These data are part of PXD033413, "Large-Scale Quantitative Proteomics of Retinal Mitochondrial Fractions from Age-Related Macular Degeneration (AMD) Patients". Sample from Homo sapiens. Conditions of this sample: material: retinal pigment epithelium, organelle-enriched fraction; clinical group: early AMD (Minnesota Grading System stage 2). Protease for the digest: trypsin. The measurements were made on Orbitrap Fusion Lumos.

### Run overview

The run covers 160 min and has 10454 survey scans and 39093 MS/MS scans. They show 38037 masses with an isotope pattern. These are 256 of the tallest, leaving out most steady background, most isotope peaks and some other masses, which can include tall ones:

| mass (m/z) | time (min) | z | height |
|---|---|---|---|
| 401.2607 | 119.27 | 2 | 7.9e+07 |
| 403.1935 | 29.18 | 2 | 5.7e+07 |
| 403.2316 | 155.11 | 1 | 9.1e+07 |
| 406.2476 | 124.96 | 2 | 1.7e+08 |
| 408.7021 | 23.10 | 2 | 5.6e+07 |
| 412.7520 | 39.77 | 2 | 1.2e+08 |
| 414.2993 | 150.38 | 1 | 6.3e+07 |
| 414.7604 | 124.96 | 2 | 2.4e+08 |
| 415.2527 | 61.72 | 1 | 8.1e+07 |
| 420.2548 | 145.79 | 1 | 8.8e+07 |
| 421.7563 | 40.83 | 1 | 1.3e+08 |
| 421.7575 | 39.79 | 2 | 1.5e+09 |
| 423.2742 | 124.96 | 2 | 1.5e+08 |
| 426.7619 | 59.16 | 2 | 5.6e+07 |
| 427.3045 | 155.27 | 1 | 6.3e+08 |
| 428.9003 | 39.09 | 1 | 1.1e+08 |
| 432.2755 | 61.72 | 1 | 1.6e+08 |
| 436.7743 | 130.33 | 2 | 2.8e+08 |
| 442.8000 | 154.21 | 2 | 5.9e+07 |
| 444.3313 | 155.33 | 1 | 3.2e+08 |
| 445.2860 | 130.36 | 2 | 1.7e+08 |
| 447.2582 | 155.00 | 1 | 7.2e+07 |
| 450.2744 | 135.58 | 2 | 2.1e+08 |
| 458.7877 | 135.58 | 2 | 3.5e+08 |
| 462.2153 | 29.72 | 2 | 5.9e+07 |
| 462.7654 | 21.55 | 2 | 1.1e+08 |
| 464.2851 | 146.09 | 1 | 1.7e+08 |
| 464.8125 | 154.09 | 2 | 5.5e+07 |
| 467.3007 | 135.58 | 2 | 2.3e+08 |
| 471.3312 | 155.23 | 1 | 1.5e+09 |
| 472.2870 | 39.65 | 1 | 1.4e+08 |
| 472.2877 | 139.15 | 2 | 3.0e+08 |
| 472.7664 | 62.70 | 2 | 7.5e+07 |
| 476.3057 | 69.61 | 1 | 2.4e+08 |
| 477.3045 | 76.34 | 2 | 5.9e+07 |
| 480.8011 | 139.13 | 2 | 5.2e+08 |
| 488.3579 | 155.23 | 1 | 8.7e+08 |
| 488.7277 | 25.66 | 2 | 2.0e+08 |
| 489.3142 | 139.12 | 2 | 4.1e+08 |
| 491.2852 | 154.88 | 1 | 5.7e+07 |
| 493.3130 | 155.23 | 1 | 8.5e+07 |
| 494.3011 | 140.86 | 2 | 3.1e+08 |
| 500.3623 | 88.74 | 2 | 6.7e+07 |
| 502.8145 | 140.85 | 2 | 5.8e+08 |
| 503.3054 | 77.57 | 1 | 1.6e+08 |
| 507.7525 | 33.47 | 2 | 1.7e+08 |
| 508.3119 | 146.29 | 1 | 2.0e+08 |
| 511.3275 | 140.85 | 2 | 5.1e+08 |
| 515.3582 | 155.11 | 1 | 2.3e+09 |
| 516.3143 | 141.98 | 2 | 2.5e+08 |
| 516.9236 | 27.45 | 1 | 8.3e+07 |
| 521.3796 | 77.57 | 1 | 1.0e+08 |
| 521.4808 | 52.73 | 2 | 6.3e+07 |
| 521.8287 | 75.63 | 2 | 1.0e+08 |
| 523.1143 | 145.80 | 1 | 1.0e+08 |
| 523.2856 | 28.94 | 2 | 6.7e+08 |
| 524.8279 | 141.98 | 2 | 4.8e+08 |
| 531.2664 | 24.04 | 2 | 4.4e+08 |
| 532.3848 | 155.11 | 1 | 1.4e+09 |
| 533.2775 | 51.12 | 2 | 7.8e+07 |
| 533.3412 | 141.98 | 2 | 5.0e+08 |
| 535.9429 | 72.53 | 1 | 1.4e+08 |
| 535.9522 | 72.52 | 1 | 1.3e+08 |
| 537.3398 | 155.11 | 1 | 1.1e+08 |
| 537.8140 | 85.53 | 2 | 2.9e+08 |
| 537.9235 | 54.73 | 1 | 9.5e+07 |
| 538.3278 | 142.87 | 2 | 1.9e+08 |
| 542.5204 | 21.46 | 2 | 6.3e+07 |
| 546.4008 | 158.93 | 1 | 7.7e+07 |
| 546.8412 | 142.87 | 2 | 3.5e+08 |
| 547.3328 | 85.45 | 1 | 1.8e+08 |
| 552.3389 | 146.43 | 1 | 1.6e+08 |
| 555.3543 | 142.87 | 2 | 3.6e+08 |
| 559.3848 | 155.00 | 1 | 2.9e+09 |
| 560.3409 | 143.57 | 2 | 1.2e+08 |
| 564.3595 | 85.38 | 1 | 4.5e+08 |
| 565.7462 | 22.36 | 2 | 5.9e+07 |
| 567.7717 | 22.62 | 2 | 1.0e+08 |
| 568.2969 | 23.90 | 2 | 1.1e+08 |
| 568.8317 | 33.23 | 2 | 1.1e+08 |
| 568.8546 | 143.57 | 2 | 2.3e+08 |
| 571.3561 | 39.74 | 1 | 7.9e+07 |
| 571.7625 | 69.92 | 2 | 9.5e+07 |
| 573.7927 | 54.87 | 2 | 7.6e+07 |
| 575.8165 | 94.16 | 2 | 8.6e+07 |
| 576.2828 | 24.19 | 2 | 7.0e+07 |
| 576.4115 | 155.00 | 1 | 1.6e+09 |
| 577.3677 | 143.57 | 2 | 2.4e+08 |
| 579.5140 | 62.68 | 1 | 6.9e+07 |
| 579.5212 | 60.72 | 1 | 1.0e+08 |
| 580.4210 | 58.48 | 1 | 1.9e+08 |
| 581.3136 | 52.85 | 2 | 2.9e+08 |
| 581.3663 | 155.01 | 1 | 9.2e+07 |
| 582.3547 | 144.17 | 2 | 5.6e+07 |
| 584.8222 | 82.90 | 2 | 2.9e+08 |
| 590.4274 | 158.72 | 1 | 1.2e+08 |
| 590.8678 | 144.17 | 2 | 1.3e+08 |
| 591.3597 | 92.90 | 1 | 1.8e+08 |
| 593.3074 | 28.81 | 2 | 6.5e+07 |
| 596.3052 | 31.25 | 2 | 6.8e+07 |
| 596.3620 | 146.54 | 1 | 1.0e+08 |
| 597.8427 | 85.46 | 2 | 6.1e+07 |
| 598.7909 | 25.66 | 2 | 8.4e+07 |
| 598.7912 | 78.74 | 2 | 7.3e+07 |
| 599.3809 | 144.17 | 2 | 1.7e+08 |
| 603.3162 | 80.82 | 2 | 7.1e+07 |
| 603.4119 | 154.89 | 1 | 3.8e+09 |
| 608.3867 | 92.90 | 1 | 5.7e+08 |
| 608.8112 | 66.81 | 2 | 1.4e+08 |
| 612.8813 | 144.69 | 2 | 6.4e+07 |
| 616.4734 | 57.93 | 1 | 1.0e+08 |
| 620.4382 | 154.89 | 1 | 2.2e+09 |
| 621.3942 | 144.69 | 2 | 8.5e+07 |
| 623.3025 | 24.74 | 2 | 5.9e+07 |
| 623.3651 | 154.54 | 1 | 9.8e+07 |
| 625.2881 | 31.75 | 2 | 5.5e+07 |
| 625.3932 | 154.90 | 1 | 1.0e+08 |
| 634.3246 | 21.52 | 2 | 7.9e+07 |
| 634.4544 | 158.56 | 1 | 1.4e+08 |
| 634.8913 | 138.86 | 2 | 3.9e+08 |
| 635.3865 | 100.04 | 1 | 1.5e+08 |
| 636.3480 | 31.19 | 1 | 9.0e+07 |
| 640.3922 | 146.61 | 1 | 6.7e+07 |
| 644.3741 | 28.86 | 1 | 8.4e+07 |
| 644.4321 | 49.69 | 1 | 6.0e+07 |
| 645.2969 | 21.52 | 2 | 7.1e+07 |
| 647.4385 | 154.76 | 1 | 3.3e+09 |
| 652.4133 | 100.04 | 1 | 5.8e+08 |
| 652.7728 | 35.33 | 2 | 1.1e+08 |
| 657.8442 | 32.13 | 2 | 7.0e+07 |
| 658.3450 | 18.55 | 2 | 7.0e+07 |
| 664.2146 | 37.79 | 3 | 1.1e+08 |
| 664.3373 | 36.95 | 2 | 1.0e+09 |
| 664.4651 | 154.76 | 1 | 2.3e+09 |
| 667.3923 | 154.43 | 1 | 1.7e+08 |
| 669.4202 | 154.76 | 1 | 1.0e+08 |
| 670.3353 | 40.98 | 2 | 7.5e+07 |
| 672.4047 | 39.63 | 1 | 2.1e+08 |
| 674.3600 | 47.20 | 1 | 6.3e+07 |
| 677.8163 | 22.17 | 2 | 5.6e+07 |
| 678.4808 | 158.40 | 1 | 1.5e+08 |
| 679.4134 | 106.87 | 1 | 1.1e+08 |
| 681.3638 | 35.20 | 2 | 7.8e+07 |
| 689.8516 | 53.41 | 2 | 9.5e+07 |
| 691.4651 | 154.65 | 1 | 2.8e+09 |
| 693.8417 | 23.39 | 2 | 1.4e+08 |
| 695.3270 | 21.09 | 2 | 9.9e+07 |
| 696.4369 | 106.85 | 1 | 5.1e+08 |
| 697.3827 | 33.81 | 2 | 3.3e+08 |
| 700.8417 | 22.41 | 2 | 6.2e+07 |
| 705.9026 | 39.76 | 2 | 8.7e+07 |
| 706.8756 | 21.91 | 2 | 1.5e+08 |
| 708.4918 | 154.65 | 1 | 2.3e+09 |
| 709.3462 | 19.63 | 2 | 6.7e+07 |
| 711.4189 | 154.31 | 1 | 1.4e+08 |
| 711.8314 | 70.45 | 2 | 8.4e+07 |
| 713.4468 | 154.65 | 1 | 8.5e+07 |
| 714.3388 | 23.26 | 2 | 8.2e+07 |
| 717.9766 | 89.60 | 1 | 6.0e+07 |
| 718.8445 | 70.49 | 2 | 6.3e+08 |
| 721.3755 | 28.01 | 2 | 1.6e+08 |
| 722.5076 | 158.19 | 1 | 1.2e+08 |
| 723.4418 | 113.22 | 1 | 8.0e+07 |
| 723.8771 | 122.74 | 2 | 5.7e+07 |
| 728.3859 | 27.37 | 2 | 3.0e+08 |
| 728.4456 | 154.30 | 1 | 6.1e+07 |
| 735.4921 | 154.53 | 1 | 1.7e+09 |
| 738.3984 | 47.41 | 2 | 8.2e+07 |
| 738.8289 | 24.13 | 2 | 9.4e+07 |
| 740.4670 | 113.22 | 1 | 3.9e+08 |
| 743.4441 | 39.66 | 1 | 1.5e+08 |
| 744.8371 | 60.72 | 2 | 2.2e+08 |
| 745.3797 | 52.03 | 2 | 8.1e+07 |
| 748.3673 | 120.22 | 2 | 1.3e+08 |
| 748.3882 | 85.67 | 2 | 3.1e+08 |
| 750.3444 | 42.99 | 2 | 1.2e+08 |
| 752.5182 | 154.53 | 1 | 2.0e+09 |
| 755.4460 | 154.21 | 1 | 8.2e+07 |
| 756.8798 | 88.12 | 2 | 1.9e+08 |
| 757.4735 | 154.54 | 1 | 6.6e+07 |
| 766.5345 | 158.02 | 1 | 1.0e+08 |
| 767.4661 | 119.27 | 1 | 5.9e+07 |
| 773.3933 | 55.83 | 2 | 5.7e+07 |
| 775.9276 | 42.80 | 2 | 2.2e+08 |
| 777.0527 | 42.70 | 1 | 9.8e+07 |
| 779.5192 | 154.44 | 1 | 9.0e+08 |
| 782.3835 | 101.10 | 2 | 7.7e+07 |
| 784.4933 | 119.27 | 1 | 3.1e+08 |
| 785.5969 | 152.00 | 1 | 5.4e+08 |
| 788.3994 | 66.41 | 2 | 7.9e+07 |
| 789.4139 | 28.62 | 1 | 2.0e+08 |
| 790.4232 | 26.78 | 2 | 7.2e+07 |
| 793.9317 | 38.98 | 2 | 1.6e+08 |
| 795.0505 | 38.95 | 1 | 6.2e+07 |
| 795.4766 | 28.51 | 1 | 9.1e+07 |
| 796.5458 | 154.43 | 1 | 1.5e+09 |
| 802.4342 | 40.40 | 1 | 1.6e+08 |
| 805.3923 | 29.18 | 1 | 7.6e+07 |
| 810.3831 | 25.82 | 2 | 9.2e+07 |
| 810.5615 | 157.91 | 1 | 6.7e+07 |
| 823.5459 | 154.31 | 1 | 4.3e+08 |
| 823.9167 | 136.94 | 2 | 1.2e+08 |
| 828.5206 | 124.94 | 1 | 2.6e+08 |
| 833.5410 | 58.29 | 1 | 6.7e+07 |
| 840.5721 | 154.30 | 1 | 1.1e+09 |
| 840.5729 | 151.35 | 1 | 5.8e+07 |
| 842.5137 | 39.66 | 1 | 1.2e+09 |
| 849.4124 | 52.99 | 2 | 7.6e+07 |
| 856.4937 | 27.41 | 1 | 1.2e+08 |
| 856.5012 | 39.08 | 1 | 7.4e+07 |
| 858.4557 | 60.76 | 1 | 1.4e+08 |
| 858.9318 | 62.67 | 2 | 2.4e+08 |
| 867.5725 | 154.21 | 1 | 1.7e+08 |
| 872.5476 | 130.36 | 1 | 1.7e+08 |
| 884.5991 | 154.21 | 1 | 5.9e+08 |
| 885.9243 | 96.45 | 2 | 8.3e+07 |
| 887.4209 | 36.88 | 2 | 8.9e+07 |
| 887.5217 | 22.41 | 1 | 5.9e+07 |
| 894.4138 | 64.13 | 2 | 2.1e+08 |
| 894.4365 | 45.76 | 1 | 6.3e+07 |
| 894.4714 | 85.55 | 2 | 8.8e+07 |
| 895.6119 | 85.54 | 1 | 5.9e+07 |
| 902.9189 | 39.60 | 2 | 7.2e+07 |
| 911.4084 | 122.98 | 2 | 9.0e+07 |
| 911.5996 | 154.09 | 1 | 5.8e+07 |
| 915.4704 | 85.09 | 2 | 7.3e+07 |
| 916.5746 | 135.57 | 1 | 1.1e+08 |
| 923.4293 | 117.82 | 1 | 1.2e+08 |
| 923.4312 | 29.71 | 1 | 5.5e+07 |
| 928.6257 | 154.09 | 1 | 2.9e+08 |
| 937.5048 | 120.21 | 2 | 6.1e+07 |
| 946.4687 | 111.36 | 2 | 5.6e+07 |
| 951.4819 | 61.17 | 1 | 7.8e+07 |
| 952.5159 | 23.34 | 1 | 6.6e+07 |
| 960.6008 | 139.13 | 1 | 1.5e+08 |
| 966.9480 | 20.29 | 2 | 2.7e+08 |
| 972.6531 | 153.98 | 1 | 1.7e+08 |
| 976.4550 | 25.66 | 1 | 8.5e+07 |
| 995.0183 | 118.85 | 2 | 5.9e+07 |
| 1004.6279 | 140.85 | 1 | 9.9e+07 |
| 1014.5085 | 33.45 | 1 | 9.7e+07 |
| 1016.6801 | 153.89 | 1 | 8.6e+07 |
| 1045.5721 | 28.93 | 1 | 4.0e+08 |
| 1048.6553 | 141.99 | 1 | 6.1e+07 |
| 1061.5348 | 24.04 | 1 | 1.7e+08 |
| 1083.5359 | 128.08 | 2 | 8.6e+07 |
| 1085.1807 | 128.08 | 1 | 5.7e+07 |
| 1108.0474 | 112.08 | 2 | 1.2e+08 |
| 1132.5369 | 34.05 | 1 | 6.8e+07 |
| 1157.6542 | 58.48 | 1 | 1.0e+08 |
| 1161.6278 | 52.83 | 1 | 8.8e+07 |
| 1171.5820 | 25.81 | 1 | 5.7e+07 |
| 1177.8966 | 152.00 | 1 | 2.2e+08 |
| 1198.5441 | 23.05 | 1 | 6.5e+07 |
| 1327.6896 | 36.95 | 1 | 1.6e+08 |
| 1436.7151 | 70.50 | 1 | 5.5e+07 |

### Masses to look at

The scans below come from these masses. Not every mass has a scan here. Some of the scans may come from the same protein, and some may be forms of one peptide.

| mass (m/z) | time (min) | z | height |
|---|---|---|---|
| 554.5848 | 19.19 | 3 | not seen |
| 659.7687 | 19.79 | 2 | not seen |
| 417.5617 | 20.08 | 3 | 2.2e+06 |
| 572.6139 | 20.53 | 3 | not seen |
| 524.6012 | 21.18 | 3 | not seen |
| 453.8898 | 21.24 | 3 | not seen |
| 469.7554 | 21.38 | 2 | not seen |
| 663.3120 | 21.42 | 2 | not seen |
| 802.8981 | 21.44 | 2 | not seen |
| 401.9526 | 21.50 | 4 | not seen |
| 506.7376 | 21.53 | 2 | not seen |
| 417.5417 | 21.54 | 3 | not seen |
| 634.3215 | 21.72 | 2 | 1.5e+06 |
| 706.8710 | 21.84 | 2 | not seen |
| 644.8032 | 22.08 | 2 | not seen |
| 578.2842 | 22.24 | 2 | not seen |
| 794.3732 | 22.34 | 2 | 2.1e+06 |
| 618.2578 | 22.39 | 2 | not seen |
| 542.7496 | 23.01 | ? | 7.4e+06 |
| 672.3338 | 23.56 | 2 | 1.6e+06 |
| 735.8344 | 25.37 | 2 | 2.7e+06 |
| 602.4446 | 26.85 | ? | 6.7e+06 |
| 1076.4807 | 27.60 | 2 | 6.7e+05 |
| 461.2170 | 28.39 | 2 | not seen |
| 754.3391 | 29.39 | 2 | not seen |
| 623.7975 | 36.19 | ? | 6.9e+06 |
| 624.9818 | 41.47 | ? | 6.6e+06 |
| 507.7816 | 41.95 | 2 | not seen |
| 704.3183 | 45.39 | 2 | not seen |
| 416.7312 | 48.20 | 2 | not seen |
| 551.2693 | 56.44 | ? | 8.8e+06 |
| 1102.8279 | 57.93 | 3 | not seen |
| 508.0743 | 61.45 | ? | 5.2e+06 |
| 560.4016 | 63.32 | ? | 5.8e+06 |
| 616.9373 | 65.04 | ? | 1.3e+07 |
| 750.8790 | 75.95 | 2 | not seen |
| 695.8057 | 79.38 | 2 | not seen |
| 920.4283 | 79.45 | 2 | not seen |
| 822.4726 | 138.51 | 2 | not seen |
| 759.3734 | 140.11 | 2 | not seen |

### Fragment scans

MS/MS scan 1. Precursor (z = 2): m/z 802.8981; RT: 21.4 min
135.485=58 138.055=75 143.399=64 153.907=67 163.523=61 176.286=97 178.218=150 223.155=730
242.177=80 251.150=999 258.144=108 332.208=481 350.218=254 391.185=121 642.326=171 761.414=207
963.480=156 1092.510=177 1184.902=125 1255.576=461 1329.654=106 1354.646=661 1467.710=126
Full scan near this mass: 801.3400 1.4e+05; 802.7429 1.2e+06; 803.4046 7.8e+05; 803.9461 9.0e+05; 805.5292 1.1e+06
Fragment ions: 251.15 b2; 223.16 a2; 1354.65 y11; 332.21 b3-H2O; 1255.58 y10; 350.22 b3; 761.41 y6; 1092.51 y9; 642.33 b5; 963.48 y8; 1467.71 y12; 391.19 y3; 258.14 y2-H2O; 1329.65 b11
Best hit: HLVYESDKNKDEK
Probability correct: 0.99
Lower-ranked matches: none in contention

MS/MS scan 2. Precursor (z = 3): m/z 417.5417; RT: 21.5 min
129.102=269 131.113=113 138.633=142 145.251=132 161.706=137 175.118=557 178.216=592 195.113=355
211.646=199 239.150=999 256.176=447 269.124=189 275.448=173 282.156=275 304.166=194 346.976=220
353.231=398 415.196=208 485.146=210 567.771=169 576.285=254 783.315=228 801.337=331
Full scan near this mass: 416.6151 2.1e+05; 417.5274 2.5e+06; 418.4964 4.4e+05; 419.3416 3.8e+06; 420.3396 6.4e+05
Fragment ions: 239.15 b2-NH3; 175.12 y1; 256.18 b2; 353.23 b3; 195.11 int. PP; 801.34 y6; 576.29 y9²⁺; 783.32 y6-H2O; 415.20 y3; 304.17 y2; 567.77 y9-NH3²⁺
Best hit: VRPPQEEQ[Ammonia-loss]ER
Probability correct: 0.50
Lower-ranked matches: VRPPQ[Ammonia-loss]EEQER (prob. 0.25)

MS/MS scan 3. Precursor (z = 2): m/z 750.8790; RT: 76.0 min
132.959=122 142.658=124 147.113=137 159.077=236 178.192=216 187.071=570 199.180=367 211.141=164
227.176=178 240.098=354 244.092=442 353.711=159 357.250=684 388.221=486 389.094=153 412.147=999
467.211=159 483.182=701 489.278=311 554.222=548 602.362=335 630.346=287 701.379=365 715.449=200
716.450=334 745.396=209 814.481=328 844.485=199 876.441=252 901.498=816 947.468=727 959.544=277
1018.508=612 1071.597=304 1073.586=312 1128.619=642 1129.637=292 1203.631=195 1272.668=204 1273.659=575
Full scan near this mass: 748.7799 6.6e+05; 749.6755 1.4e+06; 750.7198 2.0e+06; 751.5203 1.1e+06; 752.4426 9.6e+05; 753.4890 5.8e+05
Fragment ions: 412.15 b5-H2O; 901.50 y9; 1128.62 y12; 187.07 b2; 388.22 y4; 244.09 b3; 701.38 y7; 814.48 y8; 1071.60 y11; 630.35 y6; 159.08 a2; 147.11 y1
Best hit: DAGEGGLSLAIEGPSK
Probability correct: 0.99
Lower-ranked matches: none in contention
Likely co-fragmented peptide: LLAENNEIISNIR, charge 2, m/z 749.91; its peaks: 227.18 b2; 489.28 y4; 602.36 y5; 715.45 y6; 844.49 y7

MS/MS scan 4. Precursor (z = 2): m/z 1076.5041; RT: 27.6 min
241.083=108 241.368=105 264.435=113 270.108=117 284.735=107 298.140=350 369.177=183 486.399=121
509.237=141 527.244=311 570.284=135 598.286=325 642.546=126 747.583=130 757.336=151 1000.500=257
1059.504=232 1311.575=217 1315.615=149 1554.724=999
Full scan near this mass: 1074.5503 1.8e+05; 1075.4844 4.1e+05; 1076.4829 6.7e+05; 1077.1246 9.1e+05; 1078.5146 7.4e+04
Fragment ions: 1554.72 y15; 298.14 int. PAE; 598.29 b7; 527.24 b6; 1000.50 y9; 369.18 b4; 1315.62 y12; 509.24 b6-H2O
Best hit: APAESAAPAAGEEPSKEEGEPK
Probability correct: 0.60
Lower-ranked matches: none in contention

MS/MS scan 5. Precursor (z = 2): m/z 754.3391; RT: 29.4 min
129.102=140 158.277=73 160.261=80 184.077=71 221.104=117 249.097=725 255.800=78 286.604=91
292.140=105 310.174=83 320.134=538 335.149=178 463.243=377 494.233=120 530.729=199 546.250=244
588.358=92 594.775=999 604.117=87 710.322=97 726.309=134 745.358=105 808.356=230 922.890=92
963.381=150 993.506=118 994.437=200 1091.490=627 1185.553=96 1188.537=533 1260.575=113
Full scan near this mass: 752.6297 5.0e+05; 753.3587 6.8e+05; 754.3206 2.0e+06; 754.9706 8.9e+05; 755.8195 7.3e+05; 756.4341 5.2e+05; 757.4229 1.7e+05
Fragment ions: no assignments
Best hit: unknown

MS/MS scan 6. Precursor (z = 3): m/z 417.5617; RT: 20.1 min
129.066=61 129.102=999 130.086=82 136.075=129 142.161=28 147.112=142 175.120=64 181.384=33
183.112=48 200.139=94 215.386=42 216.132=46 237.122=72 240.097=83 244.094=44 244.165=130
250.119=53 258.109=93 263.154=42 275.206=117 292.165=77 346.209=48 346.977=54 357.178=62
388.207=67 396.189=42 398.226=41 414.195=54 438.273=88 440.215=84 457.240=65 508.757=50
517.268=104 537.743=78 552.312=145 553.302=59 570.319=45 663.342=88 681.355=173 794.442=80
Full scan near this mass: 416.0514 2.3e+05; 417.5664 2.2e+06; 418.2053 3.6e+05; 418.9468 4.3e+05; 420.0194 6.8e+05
Fragment ions: 129.10 y1-H2O; 681.36 y5; 552.31 y4; 147.11 y1; 136.08 imm(Y); 275.21 y2; 517.27 y8-H2O²⁺; 200.14 b2; 663.34 y5-H2O; 438.27 y3; 440.22 b4-NH3; 130.09 y1-NH3; 794.44 y6; 457.24 b4; 357.18 int. IEN; 183.11 b2-NH3; 570.32 b5
Best hit: AKEQIENYKK
Probability correct: 0.99
Lower-ranked matches: none in contention

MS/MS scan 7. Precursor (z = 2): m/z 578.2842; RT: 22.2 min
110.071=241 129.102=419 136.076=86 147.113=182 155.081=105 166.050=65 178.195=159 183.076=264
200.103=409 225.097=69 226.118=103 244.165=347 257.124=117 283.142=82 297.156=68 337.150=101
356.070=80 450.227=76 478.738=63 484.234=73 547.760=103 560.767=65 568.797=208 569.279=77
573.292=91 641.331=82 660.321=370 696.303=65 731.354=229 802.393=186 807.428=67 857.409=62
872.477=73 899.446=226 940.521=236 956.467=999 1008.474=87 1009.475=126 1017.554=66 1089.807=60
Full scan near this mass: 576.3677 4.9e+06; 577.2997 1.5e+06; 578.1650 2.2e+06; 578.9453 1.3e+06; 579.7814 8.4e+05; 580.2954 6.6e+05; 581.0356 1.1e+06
Fragment ions: 956.47 y10; 129.10 y1-H2O; 200.10 b2; 660.32 y6; 244.17 y2; 183.08 b2-NH3; 731.35 y7; 899.45 y9; 802.39 y8; 147.11 y1; 257.12 b3; 155.08 int. GP; 226.12 int. GPA; 337.15 b4-NH3; 573.29 y5; 283.14 int. QGP; 569.28 precursor-H2O²⁺; 450.23 y9²⁺; 297.16 int. GPAA; 478.74 y10²⁺
Best hit: AQGPAASAEEPK
Probability correct: 0.99
Lower-ranked matches: none in contention

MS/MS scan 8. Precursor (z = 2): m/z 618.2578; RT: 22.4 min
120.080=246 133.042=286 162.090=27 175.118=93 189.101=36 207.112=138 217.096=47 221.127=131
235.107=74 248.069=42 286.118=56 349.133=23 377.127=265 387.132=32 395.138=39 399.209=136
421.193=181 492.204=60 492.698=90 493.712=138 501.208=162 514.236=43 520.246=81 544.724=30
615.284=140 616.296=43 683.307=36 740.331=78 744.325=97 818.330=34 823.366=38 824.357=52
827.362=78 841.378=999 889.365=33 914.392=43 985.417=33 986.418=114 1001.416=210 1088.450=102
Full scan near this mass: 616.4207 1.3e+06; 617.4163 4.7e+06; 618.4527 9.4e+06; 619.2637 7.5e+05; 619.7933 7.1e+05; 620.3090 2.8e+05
Fragment ions: 841.38 y7; 133.04 imm(C(cam)); 377.13 b3-H2O; 120.08 imm(F); 1001.42 y8; 421.19 y7²⁺; 501.21 y8²⁺; 615.28 y5; 207.11 a2; 399.21 y3; 1088.45 y9; 744.33 y6; 175.12 y1; 492.70 y8-NH3²⁺; 235.11 b2; 492.20 y8-H2O²⁺; 824.36 y7-NH3; 217.10 b2-H2O; 514.24 y4; 248.07 int. SC[Carbamidomethyl]; 395.14 b3; 823.37 y7-H2O; 387.13 int. C[Carbamidomethyl]PE; 544.72 y9²⁺
Best hit: FSC[Carbamidomethyl]PETDSHR
Probability correct: 0.99
Lower-ranked matches: none in contention
Likely co-fragmented peptide: FSSSSGYGGGSSR, charge 2, m/z 618.27; its peaks: 520.25 y6; 683.31 y7; 740.33 y8; 827.36 y9; 914.39 y10

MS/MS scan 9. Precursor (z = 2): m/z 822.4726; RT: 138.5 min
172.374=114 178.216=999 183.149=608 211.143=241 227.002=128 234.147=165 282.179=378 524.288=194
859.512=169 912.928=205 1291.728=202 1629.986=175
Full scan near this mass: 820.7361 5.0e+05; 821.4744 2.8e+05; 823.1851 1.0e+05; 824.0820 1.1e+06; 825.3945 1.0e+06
Fragment ions: 183.15 a2; 282.18 b3; 211.14 b2; 1291.73 y12; 859.51 y8; 234.15 y2
Best hit: PLAATSMLITQGLISK
Probability correct: 0.90
Lower-ranked matches: none in contention

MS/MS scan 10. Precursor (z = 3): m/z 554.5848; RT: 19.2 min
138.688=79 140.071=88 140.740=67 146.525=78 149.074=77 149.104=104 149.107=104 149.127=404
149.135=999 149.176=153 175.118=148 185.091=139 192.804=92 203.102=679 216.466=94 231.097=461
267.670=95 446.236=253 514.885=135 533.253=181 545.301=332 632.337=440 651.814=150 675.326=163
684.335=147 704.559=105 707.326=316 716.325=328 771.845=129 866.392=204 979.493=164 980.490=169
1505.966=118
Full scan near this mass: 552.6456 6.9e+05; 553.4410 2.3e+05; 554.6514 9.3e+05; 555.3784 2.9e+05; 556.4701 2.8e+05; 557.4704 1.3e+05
Fragment ions: 203.10 a2; 231.10 b2; 632.34 y6; 545.30 y5; 716.33 y12²⁺; 707.33 y12-H2O²⁺; 446.24 y4; 533.25 precursor-CH4SO³⁺; 651.81 y11²⁺; 175.12 y1; 771.85 y13-H2O²⁺
Best hit: TEEEKM[Oxidation]EHSVAAER
Probability correct: 0.90
Lower-ranked matches: none in contention

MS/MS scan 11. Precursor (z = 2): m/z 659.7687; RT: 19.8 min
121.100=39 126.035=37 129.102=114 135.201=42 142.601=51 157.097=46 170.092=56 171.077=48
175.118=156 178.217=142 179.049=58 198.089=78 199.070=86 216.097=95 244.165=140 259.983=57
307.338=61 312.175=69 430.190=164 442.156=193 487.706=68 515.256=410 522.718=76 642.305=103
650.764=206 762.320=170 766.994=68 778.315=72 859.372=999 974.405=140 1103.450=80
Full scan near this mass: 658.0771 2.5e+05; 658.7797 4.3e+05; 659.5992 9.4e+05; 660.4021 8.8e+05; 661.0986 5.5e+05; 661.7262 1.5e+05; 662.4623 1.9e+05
Fragment ions: 859.37 y7; 515.26 y4; 650.76 precursor-H2O²⁺; 442.16 b4-H2O; 762.32 y6; 430.19 y7²⁺; 175.12 y1; 974.41 y8; 216.10 b2; 199.07 b2-NH3; 1103.45 y9; 198.09 b2-H2O; 487.71 y8²⁺
Best hit: QSEDPSC[Carbamidomethyl]PNER
Probability correct: 0.99
Lower-ranked matches: none in contention

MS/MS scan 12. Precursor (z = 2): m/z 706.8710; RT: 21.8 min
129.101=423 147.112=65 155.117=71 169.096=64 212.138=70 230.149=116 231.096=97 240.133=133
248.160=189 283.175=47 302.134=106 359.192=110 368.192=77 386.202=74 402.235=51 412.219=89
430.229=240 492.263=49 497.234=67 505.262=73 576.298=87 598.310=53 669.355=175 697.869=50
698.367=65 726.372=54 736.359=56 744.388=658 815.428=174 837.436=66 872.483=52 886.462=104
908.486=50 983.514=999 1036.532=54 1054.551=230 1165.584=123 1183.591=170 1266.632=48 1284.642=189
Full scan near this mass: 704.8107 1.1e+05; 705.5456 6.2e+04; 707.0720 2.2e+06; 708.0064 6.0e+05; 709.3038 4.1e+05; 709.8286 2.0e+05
Fragment ions: 983.51 y10; 744.39 y7; 129.10 y1-H2O; 430.23 b4; 1054.55 y11; 248.16 y2; 1284.64 y13; 669.36 b7; 815.43 y8; 1183.59 y12; 240.13 int. APA; 1165.58 b12; 230.15 b2; 359.19 b3; 302.13 int. TEA; 886.46 y9; 231.10 int. TE; 412.22 b4-H2O; 576.30 y5; 368.19 int. PAAQ; 505.26 y4; 212.14 b2-H2O; 497.23 int. PAAQE; 147.11 y1; 698.37 precursor-H2O²⁺ iso1; 169.10 int. AP; 1036.53 b11; 726.37 y7-H2O; 402.24 a4; 908.49 b10; 697.87 precursor-H2O²⁺; 492.26 y10²⁺; 1266.63 b13
Best hit: KTEAPAAPAAQETK
Probability correct: 0.99
Lower-ranked matches: none in contention

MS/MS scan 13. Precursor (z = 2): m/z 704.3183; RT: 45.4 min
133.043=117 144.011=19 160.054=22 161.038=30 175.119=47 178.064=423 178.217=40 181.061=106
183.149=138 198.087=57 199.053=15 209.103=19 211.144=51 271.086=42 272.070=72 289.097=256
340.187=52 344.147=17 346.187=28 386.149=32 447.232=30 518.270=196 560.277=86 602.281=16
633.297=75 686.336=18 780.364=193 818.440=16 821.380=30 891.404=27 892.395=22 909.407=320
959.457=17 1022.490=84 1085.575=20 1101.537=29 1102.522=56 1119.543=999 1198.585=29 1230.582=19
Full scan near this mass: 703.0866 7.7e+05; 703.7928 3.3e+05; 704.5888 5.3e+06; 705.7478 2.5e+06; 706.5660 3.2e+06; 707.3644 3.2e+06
Fragment ions: 1119.54 y10; 909.41 y8; 289.10 b2; 518.27 y5; 780.36 y7; 183.15 int. PI-CO; 133.04 a1; 560.28 y10²⁺; 1022.49 y9; 633.30 y6; 272.07 b2-NH3; 1102.52 y10-NH3; 340.19 int. PIE; 211.14 int. PI; 175.12 y1; 271.09 b2-H2O; 386.15 b3; 447.23 y4; 1101.54 y10-H2O; 346.19 y3; 891.40 y8-H2O; 1230.58 y11-NH3; 602.28 int. PIEFD
Best hit: C[Carbamidomethyl]QPIEFDATGNR
Probability correct: 0.99
Lower-ranked matches: none in contention

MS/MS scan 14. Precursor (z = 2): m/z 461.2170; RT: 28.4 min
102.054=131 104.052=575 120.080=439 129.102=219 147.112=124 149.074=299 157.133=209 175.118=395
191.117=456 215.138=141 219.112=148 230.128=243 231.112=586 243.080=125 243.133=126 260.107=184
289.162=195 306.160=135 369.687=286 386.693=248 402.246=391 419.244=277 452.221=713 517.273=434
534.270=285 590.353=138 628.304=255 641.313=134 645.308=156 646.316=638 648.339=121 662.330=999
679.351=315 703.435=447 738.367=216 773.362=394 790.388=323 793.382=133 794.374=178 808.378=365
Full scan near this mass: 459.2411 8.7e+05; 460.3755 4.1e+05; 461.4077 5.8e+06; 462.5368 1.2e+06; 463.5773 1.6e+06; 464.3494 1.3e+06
Fragment ions: 662.33 y5; 104.05 imm(M); 175.12 y1; 773.36 y6-NH3; 790.39 y6; 534.27 y4; 419.24 y3; 386.69 y6-H2O²⁺; 260.11 b2; 645.31 y5-NH3; 306.16 y2; 243.08 b2-NH3
Best hit: MQQDLMR
Probability correct: 0.99
Lower-ranked matches: none in contention
Likely co-fragmented peptide: QFEDLNR, charge 2, m/z 461.22; its peaks: 289.16 y2; 402.25 y3; 517.27 y4; 646.32 y5; 793.38 y6

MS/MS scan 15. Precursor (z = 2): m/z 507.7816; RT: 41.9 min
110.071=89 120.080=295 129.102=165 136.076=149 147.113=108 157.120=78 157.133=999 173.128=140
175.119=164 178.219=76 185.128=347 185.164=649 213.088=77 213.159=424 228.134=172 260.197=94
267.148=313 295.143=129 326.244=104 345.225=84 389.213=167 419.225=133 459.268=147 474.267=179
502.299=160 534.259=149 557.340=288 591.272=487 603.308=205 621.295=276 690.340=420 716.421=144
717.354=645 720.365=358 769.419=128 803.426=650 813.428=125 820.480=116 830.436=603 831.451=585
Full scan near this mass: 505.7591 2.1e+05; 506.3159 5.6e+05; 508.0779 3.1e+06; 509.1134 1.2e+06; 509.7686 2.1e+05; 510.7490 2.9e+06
Fragment ions: 157.13 a2; 717.35 y6; 830.44 y7; 185.13 b2; 603.31 y5; 474.27 y4; 175.12 y1; 345.23 y3
Best hit: ALLNEEVAR
Probability correct: 0.99
Lower-ranked matches: none in contention

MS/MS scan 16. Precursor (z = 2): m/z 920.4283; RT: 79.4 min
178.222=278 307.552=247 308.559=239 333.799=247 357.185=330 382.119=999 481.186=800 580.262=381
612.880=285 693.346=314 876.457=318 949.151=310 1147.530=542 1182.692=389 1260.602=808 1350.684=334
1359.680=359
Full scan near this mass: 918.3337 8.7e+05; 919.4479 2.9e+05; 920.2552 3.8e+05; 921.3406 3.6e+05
Fragment ions: 382.12 b3; 1260.60 y10; 481.19 b4; 1147.53 y9; 580.26 b5; 1359.68 y11; 693.35 b6
Best hit: C[Pyro-carbamidomethyl]THVVINEITQEEER
Probability correct: 0.40
Lower-ranked matches: none in contention

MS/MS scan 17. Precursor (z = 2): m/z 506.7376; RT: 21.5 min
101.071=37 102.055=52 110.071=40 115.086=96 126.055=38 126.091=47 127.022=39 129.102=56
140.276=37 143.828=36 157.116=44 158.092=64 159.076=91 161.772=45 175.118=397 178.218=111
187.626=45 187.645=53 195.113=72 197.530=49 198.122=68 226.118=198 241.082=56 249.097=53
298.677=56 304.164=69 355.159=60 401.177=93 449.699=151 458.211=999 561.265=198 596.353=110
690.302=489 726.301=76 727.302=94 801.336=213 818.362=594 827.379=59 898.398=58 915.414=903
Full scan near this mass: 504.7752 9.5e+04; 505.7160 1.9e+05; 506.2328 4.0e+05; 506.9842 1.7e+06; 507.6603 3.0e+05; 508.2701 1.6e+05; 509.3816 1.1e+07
Fragment ions: 458.21 y7²⁺; 915.41 y7; 818.36 y6; 690.30 y5; 175.12 y1; 801.34 y6-NH3; 226.12 int. PQ; 561.27 y4; 449.70 y7-NH3²⁺; 401.18 y6-NH3²⁺; 195.11 b2; 304.16 y2; 198.12 int. PQ-CO; 158.09 y1-NH3; 355.16 int. PQE; 898.40 y7-NH3; 102.06 imm(E); 101.07 imm(Q)
Best hit: PPQEEQER
Probability correct: 0.99
Lower-ranked matches: none in contention

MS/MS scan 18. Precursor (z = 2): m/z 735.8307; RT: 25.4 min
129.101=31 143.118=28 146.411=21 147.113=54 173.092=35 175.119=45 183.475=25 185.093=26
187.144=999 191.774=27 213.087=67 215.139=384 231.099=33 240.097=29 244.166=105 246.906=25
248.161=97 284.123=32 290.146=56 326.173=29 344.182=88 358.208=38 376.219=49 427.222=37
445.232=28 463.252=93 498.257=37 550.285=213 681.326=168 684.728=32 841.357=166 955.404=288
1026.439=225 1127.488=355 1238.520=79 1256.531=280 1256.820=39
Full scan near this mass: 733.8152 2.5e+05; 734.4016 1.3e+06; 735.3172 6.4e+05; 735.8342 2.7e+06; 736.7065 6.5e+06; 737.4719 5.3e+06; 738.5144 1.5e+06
Fragment ions: 187.14 a2; 215.14 b2; 1127.49 y10; 955.40 y8; 1256.53 y11; 1026.44 y9; 550.29 y5; 681.33 y6; 841.36 y7; 248.16 y2; 463.25 y4; 344.18 b3; 1238.52 y11-H2O; 213.09 int. ET-H2O; 147.11 y1; 376.22 y3; 358.21 y3-H2O; 498.26 b5-H2O; 427.22 b4-H2O; 173.09 int. TA; 231.10 int. ET; 129.10 y1-H2O; 326.17 b3-H2O; 445.23 b4
Best hit: TLETANC[Carbamidomethyl]MSSQTK
Probability correct: 0.99
Lower-ranked matches: none in contention

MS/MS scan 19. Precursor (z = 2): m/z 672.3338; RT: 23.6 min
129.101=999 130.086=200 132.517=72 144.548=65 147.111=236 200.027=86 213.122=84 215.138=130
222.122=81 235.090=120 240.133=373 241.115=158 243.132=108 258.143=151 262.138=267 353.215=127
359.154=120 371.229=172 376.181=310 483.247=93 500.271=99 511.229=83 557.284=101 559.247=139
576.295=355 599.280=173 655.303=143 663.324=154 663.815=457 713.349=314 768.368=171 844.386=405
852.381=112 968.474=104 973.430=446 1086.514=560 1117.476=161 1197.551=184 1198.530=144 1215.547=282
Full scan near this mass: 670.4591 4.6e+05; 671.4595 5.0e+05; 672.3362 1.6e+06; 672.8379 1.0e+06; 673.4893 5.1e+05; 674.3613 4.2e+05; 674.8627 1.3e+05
Fragment ions: 129.10 y1-H2O; 1086.51 y9; 663.82 precursor-NH3²⁺; 973.43 y8; 844.39 y7; 240.13 b2-H2O; 576.30 y5; 713.35 y6; 376.18 y3; 1215.55 y10; 262.14 y2; 147.11 y1; 130.09 y1-NH3; 1197.55 b10; 599.28 b10²⁺; 371.23 b3; 768.37 b6; 241.12 b2-NH3; 663.32 precursor-H2O²⁺; 258.14 b2; 1198.53 y10-NH3; 215.14 int. EI-CO; 353.22 b3-H2O; 359.15 y3-NH3; 243.13 int. EI; 968.47 b8; 500.27 b4; 483.25 b4-NH3; 511.23 int. IEMH
Best hit: KEIEMHSINDK
Probability correct: 0.99
Lower-ranked matches: none in contention

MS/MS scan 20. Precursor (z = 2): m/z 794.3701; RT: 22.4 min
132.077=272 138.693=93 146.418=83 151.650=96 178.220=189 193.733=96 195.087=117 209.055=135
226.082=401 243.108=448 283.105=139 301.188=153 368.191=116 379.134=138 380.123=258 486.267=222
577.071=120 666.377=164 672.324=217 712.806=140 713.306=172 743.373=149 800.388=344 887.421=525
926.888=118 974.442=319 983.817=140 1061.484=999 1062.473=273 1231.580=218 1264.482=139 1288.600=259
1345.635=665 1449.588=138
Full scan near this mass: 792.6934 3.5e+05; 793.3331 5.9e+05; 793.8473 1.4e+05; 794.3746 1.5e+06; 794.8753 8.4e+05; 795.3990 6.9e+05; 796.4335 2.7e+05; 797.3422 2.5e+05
Fragment ions: 1061.48 y12; 1345.64 y16; 887.42 y10; 243.11 b2; 226.08 b2-NH3; 800.39 y9; 974.44 y11; 1288.60 y15; 486.27 y5; 1231.58 y14; 672.32 y7; 301.19 y3; 743.37 y8; 283.11 b3-NH3
Best hit: NQGGGLSSSGAGEGQGPK
Probability correct: 0.99
Lower-ranked matches: none in contention

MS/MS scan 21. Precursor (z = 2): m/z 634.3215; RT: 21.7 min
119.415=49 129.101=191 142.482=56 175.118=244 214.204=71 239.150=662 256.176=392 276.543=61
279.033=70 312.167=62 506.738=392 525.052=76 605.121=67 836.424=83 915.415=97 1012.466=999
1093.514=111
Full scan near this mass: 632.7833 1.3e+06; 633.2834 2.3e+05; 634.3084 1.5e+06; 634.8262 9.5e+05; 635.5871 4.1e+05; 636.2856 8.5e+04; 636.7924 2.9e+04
Fragment ions: 1012.47 y8; 239.15 b2-NH3; 256.18 b2; 506.74 y8²⁺; 175.12 y1; 915.42 y7; 836.42 b7
Best hit: VRPPQEEQER
Probability correct: 0.90
Lower-ranked matches: none in contention

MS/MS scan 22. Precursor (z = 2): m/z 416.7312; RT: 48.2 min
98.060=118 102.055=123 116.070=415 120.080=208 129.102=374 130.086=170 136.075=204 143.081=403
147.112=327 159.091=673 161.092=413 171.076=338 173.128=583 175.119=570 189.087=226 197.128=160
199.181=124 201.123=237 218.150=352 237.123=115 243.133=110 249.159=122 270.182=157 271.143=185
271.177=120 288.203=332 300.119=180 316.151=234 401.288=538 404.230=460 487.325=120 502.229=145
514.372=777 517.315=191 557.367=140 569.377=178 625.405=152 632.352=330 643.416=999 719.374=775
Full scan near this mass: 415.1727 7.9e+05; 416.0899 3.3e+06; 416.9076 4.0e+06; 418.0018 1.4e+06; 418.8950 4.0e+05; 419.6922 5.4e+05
Fragment ions: 719.37 y6; 159.09 imm(W); 173.13 a2; 404.23 y3; 129.10 y1-H2O; 218.15 y2; 632.35 y5; 147.11 y1; 201.12 b2; 316.15 b3; 517.32 y4; 130.09 y1-NH3; 502.23 int. SDIW
Best hit: LSDIWAK
Probability correct: 0.90
Lower-ranked matches: none in contention

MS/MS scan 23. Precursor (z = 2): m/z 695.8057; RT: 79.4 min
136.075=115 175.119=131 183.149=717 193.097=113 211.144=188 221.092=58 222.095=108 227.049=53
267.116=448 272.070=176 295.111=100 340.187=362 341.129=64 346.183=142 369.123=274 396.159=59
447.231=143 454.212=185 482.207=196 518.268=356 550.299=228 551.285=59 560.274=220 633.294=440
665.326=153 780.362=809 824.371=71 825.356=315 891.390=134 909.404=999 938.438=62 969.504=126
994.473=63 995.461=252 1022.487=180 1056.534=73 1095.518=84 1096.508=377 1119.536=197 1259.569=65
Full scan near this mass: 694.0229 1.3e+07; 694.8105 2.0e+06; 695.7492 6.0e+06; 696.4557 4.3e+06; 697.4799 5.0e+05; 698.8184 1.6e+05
Compared with scan 13, this peptide measures about 17.03 Da lighter. The peaks in common include scan 13's y4, y5, y6, y7, y8, y9, y10 and y10²⁺. Moved by the same mass: that scan's b2 to 272.07, b3 to 369.12.
Fragment ions: 909.40 y8; 780.36 y7; 183.15 int. PI-CO; 633.29 y6; 340.19 int. PIE; 518.27 y5; 369.12 b3; 560.27 y10²⁺; 1119.54 y10; 482.21 b4; 211.14 int. PI; 454.21 a4; 1022.49 y9; 272.07 b2; 447.23 y4; 346.18 y3; 891.39 y8-H2O; 175.12 y1; 341.13 a3
Best hit: C[Carbamidomethyl]Q[Ammonia-loss]PIEFDATGNR
Probability correct: 0.90
Lower-ranked matches: none in contention

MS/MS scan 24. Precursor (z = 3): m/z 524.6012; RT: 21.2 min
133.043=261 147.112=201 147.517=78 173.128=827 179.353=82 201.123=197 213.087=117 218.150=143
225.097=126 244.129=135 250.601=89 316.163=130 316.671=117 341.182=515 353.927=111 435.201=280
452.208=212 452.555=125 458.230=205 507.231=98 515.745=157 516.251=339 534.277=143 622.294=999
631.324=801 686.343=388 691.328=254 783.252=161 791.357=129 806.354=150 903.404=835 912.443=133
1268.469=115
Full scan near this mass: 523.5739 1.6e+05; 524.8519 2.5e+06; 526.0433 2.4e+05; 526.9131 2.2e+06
Fragment ions: 622.29 y11²⁺; 903.40 y8; 173.13 a2; 341.18 int. KPD; 686.34 y12²⁺; 516.25 y9²⁺; 691.33 y6; 452.21 y8²⁺; 458.23 y4-NH3; 147.11 y1; 201.12 b2; 806.35 y7; 218.15 y2; 244.13 int. DK; 213.09 int. PD
Best hit: SLKPDKPDSEEQAK
Probability correct: 0.99
Lower-ranked matches: none in contention

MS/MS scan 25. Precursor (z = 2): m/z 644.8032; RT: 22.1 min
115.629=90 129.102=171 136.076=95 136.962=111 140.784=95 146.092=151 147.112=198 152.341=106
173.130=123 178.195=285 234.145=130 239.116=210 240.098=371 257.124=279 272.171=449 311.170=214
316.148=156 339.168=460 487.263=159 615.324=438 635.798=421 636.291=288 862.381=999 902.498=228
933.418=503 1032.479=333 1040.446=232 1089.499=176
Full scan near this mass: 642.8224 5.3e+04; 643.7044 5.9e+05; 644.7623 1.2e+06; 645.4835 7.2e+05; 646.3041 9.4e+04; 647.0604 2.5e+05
Fragment ions: 862.38 y8; 933.42 y9; 339.17 b3-NH3; 635.80 precursor-H2O²⁺; 240.10 b2-NH3; 1032.48 y10; 636.29 precursor-NH3²⁺; 257.12 b2; 239.12 b2-H2O; 147.11 y1; 129.10 y1-H2O
Best hit: QQVAPTDDETGK
Probability correct: 0.90
Lower-ranked matches: none in contention

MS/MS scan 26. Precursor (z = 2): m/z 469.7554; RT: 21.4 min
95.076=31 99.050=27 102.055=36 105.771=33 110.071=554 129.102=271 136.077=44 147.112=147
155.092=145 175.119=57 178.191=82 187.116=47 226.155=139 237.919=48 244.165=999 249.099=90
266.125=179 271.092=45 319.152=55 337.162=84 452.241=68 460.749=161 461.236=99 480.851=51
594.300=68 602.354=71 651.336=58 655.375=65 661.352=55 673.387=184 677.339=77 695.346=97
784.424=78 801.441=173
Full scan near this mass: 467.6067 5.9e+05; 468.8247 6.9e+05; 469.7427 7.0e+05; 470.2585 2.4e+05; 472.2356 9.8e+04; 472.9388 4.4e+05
Fragment ions: 244.17 y2; 110.07 imm(H); 129.10 y1-H2O; 673.39 y7; 266.13 b2; 801.44 y8; 460.75 precursor-H2O²⁺; 147.11 y1; 226.16 y2-H2O; 695.35 b7; 249.10 b2-NH3; 337.16 b3; 784.42 y8-NH3; 677.34 b7-H2O; 602.35 y6; 594.30 b6; 655.38 y7-H2O; 319.15 b3-H2O
Best hit: HQALSGTPK
Probability correct: 0.99
Lower-ranked matches: none in contention

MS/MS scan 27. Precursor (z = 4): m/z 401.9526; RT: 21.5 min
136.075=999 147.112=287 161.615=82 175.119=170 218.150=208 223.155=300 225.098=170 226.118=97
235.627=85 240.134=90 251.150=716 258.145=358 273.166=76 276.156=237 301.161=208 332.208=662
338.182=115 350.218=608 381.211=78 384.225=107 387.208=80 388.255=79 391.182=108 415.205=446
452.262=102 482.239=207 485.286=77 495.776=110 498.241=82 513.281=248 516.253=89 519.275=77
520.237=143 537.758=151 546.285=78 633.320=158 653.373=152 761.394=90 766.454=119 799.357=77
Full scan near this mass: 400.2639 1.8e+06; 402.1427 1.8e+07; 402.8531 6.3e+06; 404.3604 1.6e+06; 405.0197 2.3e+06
The same neutral mass as scan 1, at another charge and at about the same time. The peaks in common include scan 1's b2, b3 and y3.
Fragment ions: 136.08 imm(Y); 251.15 b2; 332.21 b3-H2O; 350.22 b3; 258.15 y2-H2O; 223.16 a2; 147.11 y1; 513.28 b4; 276.16 y2; 482.24 y8²⁺; 633.32 y5; 537.76 y9-H2O²⁺; 391.18 y3; 381.21 y6²⁺; 519.28 y4; 485.29 a4
Best hit: HLVYESDKNKDEK
Probability correct: 0.99
Lower-ranked matches: none in contention

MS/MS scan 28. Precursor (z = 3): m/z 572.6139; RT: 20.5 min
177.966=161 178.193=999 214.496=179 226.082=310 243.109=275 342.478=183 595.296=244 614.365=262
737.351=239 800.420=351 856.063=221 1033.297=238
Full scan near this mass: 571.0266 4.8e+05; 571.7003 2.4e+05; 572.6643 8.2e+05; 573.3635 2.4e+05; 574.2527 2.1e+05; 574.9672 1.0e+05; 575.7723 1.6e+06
Relative to scan 20, the neutral mass is about 128.09 Da heavier. The peaks in common include scan 20's b2. Shifted by that mass: scan 20's y5 to 614.37 (y6 here), y7 to 800.42 (y8 here).
Fragment ions: 800.42 y8; 226.08 b2-NH3; 243.11 b2; 614.37 y6; 595.30 y13²⁺
Best hit: NQGGGLSSSGAGEGQGPKK
Probability correct: 0.60
Lower-ranked matches: none in contention

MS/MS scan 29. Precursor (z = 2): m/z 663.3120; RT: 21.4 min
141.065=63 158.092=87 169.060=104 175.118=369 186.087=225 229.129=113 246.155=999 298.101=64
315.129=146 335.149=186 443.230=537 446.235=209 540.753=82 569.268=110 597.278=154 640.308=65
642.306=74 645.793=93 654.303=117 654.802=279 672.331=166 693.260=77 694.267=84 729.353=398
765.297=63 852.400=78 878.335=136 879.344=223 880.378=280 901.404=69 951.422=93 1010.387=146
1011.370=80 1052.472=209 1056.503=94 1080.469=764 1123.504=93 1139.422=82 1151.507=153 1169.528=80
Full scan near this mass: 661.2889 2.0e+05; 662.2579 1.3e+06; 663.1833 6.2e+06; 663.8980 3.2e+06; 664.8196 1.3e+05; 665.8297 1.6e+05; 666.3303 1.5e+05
Fragment ions: 246.16 y2; 1080.47 b12; 443.23 y8²⁺; 729.35 y7; 175.12 y1; 880.38 b10; 654.80 precursor-NH3²⁺; 1052.47 a12; 446.24 y4; 672.33 y6; 597.28 b7; 1151.51 b13; 654.30 b8; 229.13 y2-NH3; 569.27 y11-NH3²⁺; 951.42 b11; 158.09 y1-NH3; 540.75 y10-NH3²⁺; 852.40 a10
Best hit: GGGGPDRGPEAEAR
Probability correct: 0.99
Lower-ranked matches: none in contention

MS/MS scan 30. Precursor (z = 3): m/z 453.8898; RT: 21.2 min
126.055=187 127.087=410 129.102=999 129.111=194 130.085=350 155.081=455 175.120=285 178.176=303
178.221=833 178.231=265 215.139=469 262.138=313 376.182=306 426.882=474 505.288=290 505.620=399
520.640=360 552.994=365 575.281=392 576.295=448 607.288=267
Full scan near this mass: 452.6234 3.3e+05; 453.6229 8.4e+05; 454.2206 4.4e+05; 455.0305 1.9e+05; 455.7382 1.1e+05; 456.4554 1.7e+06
Compared with scan 19, the neutral mass is about 15.99 Da heavier. Recurring here: that scan's y2, y3 and y5. Shifted by that mass, divided by the ion's charge: scan 19's b10²⁺ to 607.29.
Fragment ions: 129.10 y1-H2O; 576.30 y5; 130.09 y1-NH3; 262.14 y2; 376.18 y3; 607.29 b10²⁺
Best hit: KEIEM[Oxidation]HSINDK
Probability correct: 0.90
Lower-ranked matches: none in contention

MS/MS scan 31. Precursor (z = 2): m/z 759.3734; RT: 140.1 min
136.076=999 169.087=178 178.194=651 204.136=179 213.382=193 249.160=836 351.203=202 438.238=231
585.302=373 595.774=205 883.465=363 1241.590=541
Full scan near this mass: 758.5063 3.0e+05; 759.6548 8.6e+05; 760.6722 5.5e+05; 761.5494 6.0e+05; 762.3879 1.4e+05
Fragment ions: 136.08 imm(Y); 249.16 a2; 1241.59 y11; 585.30 y5; 883.47 y8; 438.24 y4; 351.20 y3; 204.14 y2
Best hit: YLDGWNAIFSFGK
Probability correct: 0.99
Lower-ranked matches: none in contention

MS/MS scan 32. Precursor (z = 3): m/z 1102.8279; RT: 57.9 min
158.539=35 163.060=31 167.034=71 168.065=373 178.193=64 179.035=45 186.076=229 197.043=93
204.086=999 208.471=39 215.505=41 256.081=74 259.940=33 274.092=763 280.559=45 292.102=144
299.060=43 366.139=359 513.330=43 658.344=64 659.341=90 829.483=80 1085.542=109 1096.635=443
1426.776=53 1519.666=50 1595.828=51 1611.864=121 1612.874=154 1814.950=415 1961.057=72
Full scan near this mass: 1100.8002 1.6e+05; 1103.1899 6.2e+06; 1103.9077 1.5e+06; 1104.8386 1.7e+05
Fragment ions: 204.09 ox HexNAc; 274.09 ox NeuAc-H2O; 1096.64 y11; 1814.95 Y1; 168.07 ox HexNAc-2H2O; 366.14 ox HexHexNAc; 186.08 ox HexNAc-H2O; 1612.87 Y0 iso1; 292.10 ox NeuAc; 1611.86 Y0; 829.48 y8; 1426.78 y14
Best hit: ANTTQPGIVEGGQVLK, glycosylated (about 1695 Da of glycan, composition uncertain)
Probability correct: 0.90
Lower-ranked matches: none in contention

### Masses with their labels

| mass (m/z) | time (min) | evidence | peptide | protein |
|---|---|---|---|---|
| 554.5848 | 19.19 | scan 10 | TEEEKM[Oxidation]EHSVAAER | ACOT11 |
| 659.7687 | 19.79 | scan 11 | QSEDPSC[Carbamidomethyl]PNER | ANO6 |
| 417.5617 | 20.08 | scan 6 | AKEQIENYKK | FUT8 |
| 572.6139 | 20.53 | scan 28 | NQGGGLSSSGAGEGQGPKK (uncertain) | EPRS1, if the peptide is right |
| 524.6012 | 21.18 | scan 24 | SLKPDKPDSEEQAK | CTNNAL1 |
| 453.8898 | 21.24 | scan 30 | KEIEM[Oxidation]HSINDK | KDSR |
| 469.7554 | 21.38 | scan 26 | HQALSGTPK | TSPAN10 |
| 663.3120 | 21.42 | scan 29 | GGGGPDRGPEAEAR | CLIC6 |
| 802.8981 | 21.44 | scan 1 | HLVYESDKNKDEK | RCN1 |
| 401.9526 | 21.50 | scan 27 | HLVYESDKNKDEK | RCN1 |
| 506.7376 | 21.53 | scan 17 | PPQEEQER | ITGAV |
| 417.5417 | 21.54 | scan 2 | VRPPQEEQ[Ammonia-loss]ER (only a guess) | ITGAV, if the peptide is right |
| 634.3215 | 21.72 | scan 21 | VRPPQEEQER | ITGAV |
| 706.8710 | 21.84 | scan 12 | KTEAPAAPAAQETK | BASP1 |
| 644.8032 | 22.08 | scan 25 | QQVAPTDDETGK | SPTAN1 |
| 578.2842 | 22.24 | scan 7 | AQGPAASAEEPK | BASP1 |
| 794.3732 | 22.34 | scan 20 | NQGGGLSSSGAGEGQGPK | EPRS1 |
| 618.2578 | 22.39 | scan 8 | FSC[Carbamidomethyl]PETDSHR | CPT1A |
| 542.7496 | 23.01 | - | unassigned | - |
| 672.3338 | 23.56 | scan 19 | KEIEMHSINDK | KDSR |
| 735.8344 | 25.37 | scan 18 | TLETANC[Carbamidomethyl]MSSQTK | CPT1A |
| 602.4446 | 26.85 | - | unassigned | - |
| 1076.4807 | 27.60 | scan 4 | APAESAAPAAGEEPSKEEGEPK (uncertain) | BASP1, if the peptide is right |
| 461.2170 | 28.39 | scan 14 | MQQDLMR | COLEC12 |
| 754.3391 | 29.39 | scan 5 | unassigned | - |
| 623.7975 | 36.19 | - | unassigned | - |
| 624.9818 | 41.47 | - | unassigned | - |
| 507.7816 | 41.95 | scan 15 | ALLNEEVAR | LRAT |
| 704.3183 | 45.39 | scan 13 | C[Carbamidomethyl]QPIEFDATGNR | ITGAV |
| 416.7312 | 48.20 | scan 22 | LSDIWAK | DHCR7 |
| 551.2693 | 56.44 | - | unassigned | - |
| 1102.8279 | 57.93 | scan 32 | ANTTQPGIVEGGQVLK with an N-glycan of about 1695 Da, composition not settled | ITGAV |
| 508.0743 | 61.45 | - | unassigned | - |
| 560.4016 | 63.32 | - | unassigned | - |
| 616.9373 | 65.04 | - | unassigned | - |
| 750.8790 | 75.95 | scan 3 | DAGEGGLSLAIEGPSK | FLNA |
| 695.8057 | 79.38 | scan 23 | C[Carbamidomethyl]Q[Ammonia-loss]PIEFDATGNR | ITGAV |
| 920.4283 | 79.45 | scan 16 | C[Pyro-carbamidomethyl]THVVINEITQEEER (only a guess) | ANO6, if the peptide is right |
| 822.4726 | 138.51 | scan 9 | PLAATSMLITQGLISK | OCIAD1 |
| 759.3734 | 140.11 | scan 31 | YLDGWNAIFSFGK | CYP27A1 |

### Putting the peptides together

- Scans 7 and 12: 2 peptides of Brain acid soluble protein 1 (BASP1, P80723). These scans cover residues 150-163 and 199-210 of its 227 residues. Scan 4 may belong here too.
- Scans 8 and 18: 2 peptides of Carnitine O-palmitoyltransferase 1, liver isoform (CPT1A, P50416). These scans cover residues 90-102 and 740-749 of its 773 residues.
- Scans 13, 17, 21, 23 and 32: 4 peptides of Integrin alpha-V (ITGAV, P06756). These scans cover residues 73-88, 97-108 and 1024-1033 of its 1048 residues. Scan 2 may belong here too.